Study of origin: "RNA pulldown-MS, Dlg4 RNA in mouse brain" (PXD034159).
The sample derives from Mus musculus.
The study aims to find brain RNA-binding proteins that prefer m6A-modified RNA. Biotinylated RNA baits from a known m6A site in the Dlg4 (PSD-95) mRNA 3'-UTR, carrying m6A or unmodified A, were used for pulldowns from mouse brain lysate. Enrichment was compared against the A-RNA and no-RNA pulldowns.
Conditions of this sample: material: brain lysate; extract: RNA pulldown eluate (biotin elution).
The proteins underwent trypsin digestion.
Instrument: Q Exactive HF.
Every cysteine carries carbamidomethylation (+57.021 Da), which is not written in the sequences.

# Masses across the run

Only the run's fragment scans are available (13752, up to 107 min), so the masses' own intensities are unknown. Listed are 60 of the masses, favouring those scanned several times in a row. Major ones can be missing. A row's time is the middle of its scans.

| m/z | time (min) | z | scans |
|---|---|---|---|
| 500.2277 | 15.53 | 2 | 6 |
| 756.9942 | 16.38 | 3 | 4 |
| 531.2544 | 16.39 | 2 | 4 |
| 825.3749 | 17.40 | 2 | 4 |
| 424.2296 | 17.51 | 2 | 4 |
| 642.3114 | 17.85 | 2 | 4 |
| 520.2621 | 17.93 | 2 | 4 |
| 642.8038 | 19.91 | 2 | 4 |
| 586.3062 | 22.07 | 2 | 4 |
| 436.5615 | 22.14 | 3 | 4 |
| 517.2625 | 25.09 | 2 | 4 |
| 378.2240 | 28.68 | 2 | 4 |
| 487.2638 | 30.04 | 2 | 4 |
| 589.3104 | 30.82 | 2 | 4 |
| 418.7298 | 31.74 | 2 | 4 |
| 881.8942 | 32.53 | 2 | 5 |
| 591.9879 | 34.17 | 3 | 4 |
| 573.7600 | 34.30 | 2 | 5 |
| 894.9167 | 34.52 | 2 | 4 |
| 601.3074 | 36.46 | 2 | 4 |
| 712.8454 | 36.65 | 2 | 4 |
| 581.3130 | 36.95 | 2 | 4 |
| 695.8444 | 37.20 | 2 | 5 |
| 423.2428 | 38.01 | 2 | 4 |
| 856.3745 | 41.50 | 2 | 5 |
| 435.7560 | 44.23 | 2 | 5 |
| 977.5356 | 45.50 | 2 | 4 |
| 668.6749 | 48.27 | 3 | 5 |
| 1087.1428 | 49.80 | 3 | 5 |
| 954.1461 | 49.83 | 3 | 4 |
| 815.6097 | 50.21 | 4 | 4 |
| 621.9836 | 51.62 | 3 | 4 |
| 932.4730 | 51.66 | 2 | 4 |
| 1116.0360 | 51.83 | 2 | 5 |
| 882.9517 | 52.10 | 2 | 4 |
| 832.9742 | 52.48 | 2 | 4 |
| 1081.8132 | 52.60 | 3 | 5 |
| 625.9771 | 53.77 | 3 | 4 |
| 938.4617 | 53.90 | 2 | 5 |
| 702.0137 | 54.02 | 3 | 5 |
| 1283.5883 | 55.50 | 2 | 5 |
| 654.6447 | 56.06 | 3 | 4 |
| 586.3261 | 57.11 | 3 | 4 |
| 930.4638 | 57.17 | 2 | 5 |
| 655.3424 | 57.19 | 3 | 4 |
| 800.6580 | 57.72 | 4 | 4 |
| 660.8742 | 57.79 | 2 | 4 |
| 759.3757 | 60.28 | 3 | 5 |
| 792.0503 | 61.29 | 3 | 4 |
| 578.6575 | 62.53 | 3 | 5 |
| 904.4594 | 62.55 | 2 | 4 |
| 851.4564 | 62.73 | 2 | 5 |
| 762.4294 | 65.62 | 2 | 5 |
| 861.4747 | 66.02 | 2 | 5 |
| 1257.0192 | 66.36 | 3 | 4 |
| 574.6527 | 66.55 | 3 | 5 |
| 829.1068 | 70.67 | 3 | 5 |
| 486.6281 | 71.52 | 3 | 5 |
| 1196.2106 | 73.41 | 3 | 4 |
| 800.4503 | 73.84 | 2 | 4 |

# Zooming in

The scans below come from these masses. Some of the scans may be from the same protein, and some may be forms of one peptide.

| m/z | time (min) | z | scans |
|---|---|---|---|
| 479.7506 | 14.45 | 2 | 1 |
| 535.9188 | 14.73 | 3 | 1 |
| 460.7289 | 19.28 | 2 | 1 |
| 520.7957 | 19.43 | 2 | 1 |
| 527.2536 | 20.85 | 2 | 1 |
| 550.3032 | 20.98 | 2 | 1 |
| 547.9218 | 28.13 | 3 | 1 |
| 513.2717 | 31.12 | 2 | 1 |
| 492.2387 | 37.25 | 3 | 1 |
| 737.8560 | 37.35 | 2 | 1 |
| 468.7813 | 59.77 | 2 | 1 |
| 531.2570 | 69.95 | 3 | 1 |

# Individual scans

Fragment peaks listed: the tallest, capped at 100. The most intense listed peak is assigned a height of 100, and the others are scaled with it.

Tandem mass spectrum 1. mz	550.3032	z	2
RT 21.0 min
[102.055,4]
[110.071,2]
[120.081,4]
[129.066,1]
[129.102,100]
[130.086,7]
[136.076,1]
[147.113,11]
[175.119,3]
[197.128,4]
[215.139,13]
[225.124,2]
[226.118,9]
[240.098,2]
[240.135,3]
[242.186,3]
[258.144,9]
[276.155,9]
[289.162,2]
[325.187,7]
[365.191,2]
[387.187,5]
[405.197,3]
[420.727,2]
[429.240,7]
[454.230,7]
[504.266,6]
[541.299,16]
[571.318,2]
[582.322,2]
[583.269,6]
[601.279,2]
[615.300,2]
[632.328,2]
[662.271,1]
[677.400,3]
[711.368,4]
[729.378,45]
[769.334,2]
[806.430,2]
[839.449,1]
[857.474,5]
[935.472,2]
What each peak is:
ion	m/z
a2	129.102
y6	729.378
precursor-H2O²⁺	541.299
int. TL	215.139
y1	147.113
y2	276.155
b3	258.144
int. NPL	325.187
y1-NH3	130.086
int. LENP	454.230
imm. E	102.055
b7	711.368
int. TL-H2O	197.128
b3-H2O	240.135
y6²⁺	365.191
y5-H2O	582.322
Interpretation: VGTLENPLEK (confidence 98%)

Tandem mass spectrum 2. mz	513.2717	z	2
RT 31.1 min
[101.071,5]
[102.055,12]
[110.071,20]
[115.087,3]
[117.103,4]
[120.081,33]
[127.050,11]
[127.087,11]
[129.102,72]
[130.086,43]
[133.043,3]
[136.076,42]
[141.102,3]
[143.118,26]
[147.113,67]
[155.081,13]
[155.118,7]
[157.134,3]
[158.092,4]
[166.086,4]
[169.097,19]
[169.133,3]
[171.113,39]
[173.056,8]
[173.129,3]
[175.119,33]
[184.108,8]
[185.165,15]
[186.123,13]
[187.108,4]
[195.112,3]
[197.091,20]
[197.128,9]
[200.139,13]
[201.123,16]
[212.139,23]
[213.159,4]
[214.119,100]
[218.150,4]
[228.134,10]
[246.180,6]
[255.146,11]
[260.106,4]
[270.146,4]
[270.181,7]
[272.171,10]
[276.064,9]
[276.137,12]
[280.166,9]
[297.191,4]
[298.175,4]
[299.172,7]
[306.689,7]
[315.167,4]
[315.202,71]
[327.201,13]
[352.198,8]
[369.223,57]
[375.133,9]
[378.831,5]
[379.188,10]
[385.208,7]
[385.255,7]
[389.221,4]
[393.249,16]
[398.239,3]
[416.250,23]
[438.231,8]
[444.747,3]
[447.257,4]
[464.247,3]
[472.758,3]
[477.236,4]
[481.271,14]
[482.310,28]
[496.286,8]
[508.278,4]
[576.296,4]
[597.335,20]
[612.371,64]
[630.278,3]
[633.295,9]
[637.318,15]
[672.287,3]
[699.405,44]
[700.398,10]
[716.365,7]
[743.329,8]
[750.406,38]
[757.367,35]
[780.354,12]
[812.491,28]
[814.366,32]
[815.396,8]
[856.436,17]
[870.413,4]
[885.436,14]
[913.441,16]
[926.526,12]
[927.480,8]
What each peak is:
ion	m/z
y1-H2O	129.102
y1	147.113
y1-NH3	130.086
y6	750.406
imm. F	120.081
b2-CH4SO	212.139
y3	393.249
y5	637.318
precursor-CH4SO²⁺	481.271
b2	276.137
imm. E	102.055
b6	780.354
b5	633.295
b6-CH4SO	716.365
y2	246.180
b3	389.221
y4	508.278
Interpretation: M(ox)KLEDFVK (confidence 99%)
Looks chimeric with: VNLSPVTPAK, 2+, precursor 513.30. Ions: b2 214.119, y2 218.150, y3 315.202, b3 327.201, y4 416.250, y6 612.371, y7 699.405, y8 812.491, y9 926.526

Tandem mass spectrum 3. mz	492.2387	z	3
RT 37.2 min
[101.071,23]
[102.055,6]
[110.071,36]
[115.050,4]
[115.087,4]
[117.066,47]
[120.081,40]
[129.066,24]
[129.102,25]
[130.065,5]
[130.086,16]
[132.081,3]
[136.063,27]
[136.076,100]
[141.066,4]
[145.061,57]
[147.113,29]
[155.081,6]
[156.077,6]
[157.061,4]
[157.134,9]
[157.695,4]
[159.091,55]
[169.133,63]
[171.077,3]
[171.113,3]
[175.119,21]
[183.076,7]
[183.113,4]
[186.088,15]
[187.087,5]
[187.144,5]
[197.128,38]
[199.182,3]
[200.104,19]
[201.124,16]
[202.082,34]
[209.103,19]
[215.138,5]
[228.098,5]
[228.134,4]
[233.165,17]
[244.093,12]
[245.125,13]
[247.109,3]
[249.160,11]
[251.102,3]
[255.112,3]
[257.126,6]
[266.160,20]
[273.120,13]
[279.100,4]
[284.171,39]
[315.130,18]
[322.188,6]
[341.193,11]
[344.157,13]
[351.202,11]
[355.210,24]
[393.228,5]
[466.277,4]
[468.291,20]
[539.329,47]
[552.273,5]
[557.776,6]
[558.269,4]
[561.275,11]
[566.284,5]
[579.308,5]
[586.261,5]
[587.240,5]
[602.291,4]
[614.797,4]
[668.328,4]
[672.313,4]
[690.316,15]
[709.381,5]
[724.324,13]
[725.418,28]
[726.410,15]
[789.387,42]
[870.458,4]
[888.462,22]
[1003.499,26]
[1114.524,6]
What each peak is:
ion	m/z
imm. Y	136.076
b2	145.061
imm. W	159.091
a2	117.066
y5	539.329
y2	284.171
imm. H	110.071
b3	202.082
y1	147.113
y6	725.418
y8	1003.499
y1-H2O	129.102
int. GA	129.066
y3	355.210
imm. Q	101.071
y7	888.462
y4	468.291
y2-H2O	266.160
int. AH	209.103
int. AQ	200.104
int. AQD	315.130
y1-NH3	130.086
int. GGA	186.088
b5	344.157
b4	273.120
a4	245.125
int. QD	244.093
y9-NH3²⁺	557.776
int. LAH	322.188
y9-NH3	1114.524
int. GGAA	257.126
y9²⁺	566.284
b7	587.240
int. GG	115.050
b4-H2O	255.112
Interpretation: SGGAAQDYWALAHK (confidence 99%)

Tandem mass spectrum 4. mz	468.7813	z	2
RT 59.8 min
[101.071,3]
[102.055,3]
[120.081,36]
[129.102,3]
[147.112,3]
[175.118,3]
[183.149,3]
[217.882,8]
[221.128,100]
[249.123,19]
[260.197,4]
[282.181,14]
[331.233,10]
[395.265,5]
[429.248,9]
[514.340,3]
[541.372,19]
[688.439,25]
What each peak is:
ion	m/z
a2	221.128
imm. F	120.081
y6	688.439
y5	541.372
b2	249.123
int. PLA	282.181
y3	331.233
int. FPLA	429.248
int. PLAL	395.265
y2	260.197
y1	147.112
y1-H2O	129.102
Interpretation: TFFPLALK (confidence 99%)

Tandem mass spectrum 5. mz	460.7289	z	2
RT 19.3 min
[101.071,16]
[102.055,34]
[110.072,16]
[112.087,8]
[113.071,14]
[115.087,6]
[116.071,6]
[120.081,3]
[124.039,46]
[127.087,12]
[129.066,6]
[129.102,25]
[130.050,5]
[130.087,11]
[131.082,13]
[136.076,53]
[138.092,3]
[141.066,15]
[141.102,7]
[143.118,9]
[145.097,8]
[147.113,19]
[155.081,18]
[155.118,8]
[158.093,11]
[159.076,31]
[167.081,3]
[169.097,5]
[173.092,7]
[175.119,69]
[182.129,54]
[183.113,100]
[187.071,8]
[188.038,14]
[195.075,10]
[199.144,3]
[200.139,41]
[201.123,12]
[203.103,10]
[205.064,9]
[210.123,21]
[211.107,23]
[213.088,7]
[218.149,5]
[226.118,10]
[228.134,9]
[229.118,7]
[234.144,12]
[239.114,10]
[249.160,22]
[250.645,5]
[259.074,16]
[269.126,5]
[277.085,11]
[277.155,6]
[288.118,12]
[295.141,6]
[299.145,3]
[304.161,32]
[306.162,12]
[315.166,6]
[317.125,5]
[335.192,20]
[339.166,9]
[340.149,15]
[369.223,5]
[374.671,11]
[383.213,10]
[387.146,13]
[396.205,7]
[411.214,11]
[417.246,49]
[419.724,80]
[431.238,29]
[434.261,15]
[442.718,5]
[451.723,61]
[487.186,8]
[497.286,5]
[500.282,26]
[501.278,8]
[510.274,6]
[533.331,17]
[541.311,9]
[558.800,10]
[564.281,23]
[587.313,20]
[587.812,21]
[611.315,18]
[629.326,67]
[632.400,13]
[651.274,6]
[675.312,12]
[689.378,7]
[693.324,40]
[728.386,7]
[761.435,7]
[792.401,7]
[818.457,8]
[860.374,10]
What each peak is:
ion	m/z
y1	175.119
y5-CH4SO	629.326
precursor-H2O²⁺	451.723
y3	417.246
a2	200.139
y5	693.324
imm. E	102.055
y2	304.161
y4-CH4SO	500.282
y4	564.281
b2-NH3	211.107
b2-H2O	210.123
a1	101.071
b3-NH3	340.149
y5-H2O	675.312
y1-NH3	158.093
b2	228.134
b3-H2O	339.166
b4-NH3	487.186
imm. R-NH3	112.087
Interpretation: QVEM(ox)LER (confidence 99%)

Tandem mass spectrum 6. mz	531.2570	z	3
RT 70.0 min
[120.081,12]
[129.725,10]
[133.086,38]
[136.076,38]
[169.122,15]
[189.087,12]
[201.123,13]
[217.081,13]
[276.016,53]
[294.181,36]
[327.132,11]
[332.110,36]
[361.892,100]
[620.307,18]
What each peak is:
ion	m/z
imm. Y	136.076
y2	294.181
b3	332.110
y4	620.307
b2	217.081
imm. F	120.081
a2	189.087
int. YY	327.132
Interpretation: DTDIVDEAIYYFK (confidence 90%)

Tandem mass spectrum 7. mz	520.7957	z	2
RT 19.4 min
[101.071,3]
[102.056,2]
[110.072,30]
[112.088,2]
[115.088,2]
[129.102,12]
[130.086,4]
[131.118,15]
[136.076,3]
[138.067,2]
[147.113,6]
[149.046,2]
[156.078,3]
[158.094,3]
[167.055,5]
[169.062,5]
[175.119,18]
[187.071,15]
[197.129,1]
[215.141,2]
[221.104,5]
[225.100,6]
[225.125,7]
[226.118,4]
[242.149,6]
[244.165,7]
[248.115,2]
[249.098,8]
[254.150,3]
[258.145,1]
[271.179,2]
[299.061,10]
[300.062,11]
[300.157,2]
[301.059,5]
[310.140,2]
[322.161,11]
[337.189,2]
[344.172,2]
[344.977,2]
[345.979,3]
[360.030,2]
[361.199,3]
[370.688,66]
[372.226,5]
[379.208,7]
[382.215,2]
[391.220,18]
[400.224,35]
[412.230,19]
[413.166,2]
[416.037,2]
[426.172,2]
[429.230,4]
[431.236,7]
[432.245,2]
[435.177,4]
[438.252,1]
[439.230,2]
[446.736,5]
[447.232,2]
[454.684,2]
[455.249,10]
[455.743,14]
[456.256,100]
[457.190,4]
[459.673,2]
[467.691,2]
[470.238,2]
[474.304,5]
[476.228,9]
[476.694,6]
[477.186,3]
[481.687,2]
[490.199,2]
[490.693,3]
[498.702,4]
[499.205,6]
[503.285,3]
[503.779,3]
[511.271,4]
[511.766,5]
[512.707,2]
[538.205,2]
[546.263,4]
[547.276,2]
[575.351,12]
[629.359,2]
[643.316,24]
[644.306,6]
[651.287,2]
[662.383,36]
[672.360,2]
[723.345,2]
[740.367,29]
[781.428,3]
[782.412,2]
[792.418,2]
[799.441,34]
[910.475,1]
What each peak is:
ion	m/z
y6	662.383
y7²⁺	400.224
y7	799.441
imm. H	110.072
y1	175.119
y7-H2O²⁺	391.220
y8-NH3²⁺	455.743
y5	575.351
y8-H2O²⁺	455.249
b3	379.208
b2-NH3	225.125
b2	242.149
y4	474.304
imm. Q	101.071
b3-H2O	361.199
y7-H2O	781.428
y1-NH3	158.094
y7-NH3	782.412
y2-NH3	271.179
imm. R-NH3	112.088
y8-NH3	910.475
Interpretation: LQHSTSVLR (confidence 99%)
Looks chimeric with: EGIPPDQQR, 2+, precursor 520.26. Ions: b2 187.071, b3 300.157, y3 431.236, y4 546.263, y5 643.316, y6 740.367

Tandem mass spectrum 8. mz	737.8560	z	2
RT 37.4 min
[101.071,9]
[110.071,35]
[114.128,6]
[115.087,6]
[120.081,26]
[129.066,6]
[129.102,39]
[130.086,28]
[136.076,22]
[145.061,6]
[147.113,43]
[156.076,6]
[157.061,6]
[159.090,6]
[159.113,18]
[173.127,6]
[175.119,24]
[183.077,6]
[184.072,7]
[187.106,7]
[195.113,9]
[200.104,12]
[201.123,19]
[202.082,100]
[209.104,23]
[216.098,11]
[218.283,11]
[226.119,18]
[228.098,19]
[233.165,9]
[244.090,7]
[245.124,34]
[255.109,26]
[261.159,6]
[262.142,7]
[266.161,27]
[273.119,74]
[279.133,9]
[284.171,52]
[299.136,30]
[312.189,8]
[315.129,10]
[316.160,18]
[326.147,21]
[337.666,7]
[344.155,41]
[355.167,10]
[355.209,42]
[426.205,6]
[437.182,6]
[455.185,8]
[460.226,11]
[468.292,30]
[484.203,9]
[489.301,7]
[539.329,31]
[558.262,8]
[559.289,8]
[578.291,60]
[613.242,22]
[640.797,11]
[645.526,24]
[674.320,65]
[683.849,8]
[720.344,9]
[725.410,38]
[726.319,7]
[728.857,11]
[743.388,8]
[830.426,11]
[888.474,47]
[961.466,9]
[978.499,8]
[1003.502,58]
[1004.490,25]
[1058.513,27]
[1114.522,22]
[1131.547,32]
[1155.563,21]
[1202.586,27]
Same neutral mass as scan 3, at another charge and at about the same time. Recurring here: scan 3's y1, y2, y3, y4, y5, y6, y7 and y8.
What each peak is:
ion	m/z
b3	202.082
b4	273.119
y8	1003.502
y2	284.171
y7	888.474
y1	147.113
y3	355.209
b5	344.155
y1-H2O	129.102
y6	725.410
imm. H	110.071
a4	245.124
y9	1131.547
y5	539.329
y4	468.292
y1-NH3	130.086
y10	1202.586
y2-H2O	266.161
b4-H2O	255.109
int. AH	209.104
y9-NH3	1114.522
imm. Y	136.076
b5-H2O	326.147
a5	316.160
int. AQ	200.104
int. QD-CO	216.098
precursor-H2O²⁺	728.857
int. AQD	315.129
imm. Q	101.071
b6-NH3	455.185
b3-H2O	184.072
int. QD	244.090
imm. W	159.090
b2	145.061
int. GA	129.066
Interpretation: SGGAAQDYWALAHK (confidence 99%)

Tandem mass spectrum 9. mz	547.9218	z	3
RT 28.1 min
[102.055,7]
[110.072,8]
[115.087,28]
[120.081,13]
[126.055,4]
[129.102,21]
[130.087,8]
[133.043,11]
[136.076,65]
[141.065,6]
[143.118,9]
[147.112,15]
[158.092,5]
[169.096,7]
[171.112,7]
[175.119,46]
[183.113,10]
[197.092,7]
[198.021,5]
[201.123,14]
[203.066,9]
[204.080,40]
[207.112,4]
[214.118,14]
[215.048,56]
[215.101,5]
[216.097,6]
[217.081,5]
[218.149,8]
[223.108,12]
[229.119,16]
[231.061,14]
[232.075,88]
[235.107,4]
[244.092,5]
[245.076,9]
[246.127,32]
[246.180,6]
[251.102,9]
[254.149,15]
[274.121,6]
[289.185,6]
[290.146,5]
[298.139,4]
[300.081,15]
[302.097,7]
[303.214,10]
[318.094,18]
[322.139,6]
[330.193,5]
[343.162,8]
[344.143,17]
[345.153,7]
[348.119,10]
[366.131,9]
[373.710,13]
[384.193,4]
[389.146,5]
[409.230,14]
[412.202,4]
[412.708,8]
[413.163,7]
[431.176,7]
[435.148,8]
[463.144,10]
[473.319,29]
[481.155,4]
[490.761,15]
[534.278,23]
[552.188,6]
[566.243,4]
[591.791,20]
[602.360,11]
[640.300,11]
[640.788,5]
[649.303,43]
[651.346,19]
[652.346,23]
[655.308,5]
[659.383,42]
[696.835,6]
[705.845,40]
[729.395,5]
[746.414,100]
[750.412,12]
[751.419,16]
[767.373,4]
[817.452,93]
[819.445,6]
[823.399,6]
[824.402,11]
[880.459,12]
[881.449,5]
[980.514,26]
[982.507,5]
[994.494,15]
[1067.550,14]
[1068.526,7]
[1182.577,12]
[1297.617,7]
What each peak is:
ion	m/z
y7	746.414
y8	817.452
b2	232.075
imm. Y	136.076
y1	175.119
y12²⁺	649.303
y6	659.383
a2	204.080
y13²⁺	705.845
int. CL-CO	246.127
y4	473.319
y9	980.514
y10²⁺	534.278
y11²⁺	591.791
int. DDS	318.094
int. LDD	344.143
int. LD	229.119
int. DDS-H2O	300.081
y9²⁺	490.761
y10	1067.550
int. LD-CO	201.123
y8²⁺	409.230
int. DD	231.061
y7²⁺	373.710
int. SY-CO	223.108
y11	1182.577
imm. C(cam)	133.043
y12-H2O²⁺	640.300
y5	602.360
y2	303.214
int. DSY-H2O	348.119
int. GL-CO	143.118
int. DSY	366.131
int. DS	203.066
int. SY	251.102
int. LDDS	431.176
int. GL	171.112
imm. E	102.055
int. CL	274.121
y13-H2O²⁺	696.835
int. ASG	216.097
int. SYA	322.139
int. CLD	389.146
y12-NH3²⁺	640.788
y7-NH3	729.395
int. GEG	244.092
y1-NH3	158.092
y6²⁺	330.193
int. DDSY	481.155
int. YA-CO	207.112
int. YA	235.107
Interpretation: ACLDDSYASGEGLKR (confidence 99%)
Looks chimeric with: VNEVSQFAAK, 2+, precursor 546.79. Ions: y1 147.112, b2 214.118, y2 218.149, y3 289.185, b3 343.162, y6 651.346, y7 750.412

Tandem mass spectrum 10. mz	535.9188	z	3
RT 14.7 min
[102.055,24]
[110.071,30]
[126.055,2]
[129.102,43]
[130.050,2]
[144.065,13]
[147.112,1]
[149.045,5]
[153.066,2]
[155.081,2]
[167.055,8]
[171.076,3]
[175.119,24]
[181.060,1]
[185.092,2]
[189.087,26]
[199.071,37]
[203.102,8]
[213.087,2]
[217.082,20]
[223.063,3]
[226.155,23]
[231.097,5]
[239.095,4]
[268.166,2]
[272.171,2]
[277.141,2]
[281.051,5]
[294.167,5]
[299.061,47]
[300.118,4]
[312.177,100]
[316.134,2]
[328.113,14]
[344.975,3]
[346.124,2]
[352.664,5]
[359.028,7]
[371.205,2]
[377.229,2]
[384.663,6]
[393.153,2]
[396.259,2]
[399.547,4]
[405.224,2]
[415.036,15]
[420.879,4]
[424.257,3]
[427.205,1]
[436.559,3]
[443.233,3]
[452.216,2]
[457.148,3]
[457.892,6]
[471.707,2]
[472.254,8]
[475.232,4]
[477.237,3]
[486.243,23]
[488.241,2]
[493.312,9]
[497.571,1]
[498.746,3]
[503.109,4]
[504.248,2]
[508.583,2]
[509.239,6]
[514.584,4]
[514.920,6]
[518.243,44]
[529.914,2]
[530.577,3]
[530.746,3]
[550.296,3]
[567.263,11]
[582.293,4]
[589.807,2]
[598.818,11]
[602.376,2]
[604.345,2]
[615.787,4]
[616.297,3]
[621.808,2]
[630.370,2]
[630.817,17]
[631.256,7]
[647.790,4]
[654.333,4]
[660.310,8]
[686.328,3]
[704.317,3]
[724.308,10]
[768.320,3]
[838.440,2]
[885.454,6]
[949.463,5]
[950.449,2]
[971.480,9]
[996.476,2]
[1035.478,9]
What each peak is:
ion	m/z
y2	312.177
y9²⁺	518.243
b2-H2O	199.071
imm. H	110.071
a2	189.087
imm. E	102.055
y1	175.119
int. PK	226.155
y9-CH4SO²⁺	486.243
b2	217.082
y11²⁺	630.817
b3-H2O	328.113
y5-CH4SO	567.263
y11-CH4SO²⁺	598.818
y9-CH4SO	971.480
y9	1035.478
int. PKPGL	493.312
int. TE-CO	203.102
y5	631.256
y9-H2O²⁺	509.239
y6²⁺	384.663
precursor-CH4SO³⁺ isotope	514.920
y2-H2O	294.167
int. TE	231.097
y6-CH4SO²⁺	352.664
y10²⁺	582.293
y11³⁺	420.879
b12²⁺	647.790
precursor-CH4SO³⁺	514.584
y6	768.320
y12-H2O²⁺	686.328
int. HGM(ox)D	457.148
y6-CH4SO	704.317
int. PGL	268.166
precursor-H2O³⁺	529.914
y11-H2O²⁺	621.808
b3	346.124
int. PGLH	405.224
int. PG	155.081
int. PKPGLH	630.370
int. TE-H2O	213.087
int. KPGL	396.259
y5²⁺	316.134
y3	427.205
Interpretation: DTEPKPGLHGM(ox)DHR (confidence 99%)

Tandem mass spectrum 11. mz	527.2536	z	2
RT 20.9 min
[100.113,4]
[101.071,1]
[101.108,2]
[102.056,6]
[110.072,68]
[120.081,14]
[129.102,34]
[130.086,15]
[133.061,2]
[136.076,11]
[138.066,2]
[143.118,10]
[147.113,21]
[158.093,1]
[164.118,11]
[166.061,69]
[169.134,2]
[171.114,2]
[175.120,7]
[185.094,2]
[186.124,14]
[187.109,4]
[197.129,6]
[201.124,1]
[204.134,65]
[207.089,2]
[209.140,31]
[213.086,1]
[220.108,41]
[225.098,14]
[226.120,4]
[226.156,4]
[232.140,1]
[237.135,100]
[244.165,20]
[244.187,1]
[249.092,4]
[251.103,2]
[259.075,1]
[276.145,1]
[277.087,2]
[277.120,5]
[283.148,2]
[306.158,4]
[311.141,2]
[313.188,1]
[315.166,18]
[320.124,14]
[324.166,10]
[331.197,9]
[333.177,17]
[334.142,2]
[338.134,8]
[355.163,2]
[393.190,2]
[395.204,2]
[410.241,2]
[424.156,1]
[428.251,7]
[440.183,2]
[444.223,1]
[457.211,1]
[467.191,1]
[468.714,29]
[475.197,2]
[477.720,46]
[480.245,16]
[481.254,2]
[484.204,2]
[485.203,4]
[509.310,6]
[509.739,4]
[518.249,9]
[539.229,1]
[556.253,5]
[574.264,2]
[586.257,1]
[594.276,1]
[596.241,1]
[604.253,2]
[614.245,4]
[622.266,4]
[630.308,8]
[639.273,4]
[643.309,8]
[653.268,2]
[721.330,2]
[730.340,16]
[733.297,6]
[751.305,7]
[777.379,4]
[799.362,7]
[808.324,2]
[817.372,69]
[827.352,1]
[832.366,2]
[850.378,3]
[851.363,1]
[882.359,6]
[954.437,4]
What each peak is:
ion	m/z
b2	237.135
y7	817.372
imm. H	110.072
y2	204.134
y8²⁺	477.720
y1-H2O	129.102
a2	209.140
y8-H2O²⁺	468.714
y1	147.113
y3-H2O	315.166
y3	333.177
y4	480.245
y6	730.340
y1-NH3	130.086
imm. F	120.081
int. HS	225.098
y2-H2O	186.124
int. SSY-H2O	320.124
imm. Y	136.076
b3	324.166
precursor-H2O²⁺	518.249
y5	643.309
int. SSY	338.134
y7-H2O	799.362
imm. E	102.056
int. FE	277.120
b5-H2O	556.253
int. SSYF	485.203
y2-NH3	187.109
y8	954.437
b3-H2O	306.158
b7	850.378
int. SY	251.103
int. FEG	334.142
b5	574.264
imm. K	101.108
int. HS-H2O	207.089
int. YFE	440.183
b4-H2O	393.190
b7-H2O	832.366
b6	721.330
int. YF	311.141
int. HSSY	475.197
Interpretation: VHSSYFEGK (confidence 99%)

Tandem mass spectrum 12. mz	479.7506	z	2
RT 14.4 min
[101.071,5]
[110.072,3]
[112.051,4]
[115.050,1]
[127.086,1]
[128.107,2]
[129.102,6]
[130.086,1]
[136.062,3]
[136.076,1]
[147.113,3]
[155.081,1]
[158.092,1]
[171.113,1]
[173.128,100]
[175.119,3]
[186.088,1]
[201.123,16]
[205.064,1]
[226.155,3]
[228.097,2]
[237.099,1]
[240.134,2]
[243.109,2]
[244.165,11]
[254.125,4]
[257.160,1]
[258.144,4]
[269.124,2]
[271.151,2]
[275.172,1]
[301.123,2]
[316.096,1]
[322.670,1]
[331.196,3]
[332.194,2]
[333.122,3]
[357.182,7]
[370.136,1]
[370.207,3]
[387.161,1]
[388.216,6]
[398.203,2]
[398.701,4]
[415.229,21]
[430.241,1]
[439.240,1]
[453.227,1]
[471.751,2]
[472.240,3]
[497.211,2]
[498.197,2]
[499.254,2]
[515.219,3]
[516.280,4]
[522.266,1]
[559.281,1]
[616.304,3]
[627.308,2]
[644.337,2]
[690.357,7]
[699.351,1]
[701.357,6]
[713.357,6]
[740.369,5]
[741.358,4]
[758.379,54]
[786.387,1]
What each peak is:
ion	m/z
a2	173.128
y8	758.379
b2	201.123
y2	244.165
y7	701.357
y1-H2O	129.102
y4	388.216
y8-H2O	740.369
imm. Q	101.071
y5	516.280
b3	258.144
y8-NH3	741.358
y1	147.113
y3	331.196
y2-H2O	226.155
y4-H2O	370.207
y5-NH3	499.254
int. GGQ	243.109
y6-NH3	627.308
b3-H2O	240.134
y6	644.337
int. GG	115.050
int. LG	171.113
int. GQ	186.088
y1-NH3	130.086
int. GQ-CO	158.092
y6²⁺	322.670
Interpretation: SLGGQQGSPK (confidence 99%)

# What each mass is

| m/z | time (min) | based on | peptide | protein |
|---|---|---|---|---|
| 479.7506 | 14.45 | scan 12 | SLGGQQGSPK | Iqsec1 |
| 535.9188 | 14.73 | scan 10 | DTEPKPGLHGM(ox)DHR | Iqsec1 |
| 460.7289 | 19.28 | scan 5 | QVEM(ox)LER | Iqsec1 |
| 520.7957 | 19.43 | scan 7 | LQHSTSVLR | Iqsec1 |
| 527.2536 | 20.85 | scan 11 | VHSSYFEGK | Iqsec1 |
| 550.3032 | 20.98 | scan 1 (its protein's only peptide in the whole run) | VGTLENPLEK | Pkhd1 (rests on one peptide) |
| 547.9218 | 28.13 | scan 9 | ACLDDSYASGEGLKR | Iqsec1 |
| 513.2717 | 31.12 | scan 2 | M(ox)KLEDFVK | Iqsec1 |
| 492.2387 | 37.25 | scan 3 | SGGAAQDYWALAHK | Iqsec1 |
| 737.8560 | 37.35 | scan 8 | SGGAAQDYWALAHK | Iqsec1 |
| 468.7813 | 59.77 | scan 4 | TFFPLALK | Zc2hc1a |
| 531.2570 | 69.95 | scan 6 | DTDIVDEAIYYFK | Arpc3 |

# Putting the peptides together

- Scans 2, 3, 5, 7, 8, 9, 10, 11 and 12: 8 peptides of IQ motif and SEC7 domain-containing protein 1 (Iqsec1, Q8R0S2). These scans cover residues 83-91, 119-125, 186-194, 276-289, 334-347, 408-417, 675-682 and 903-917 of its 961 residues.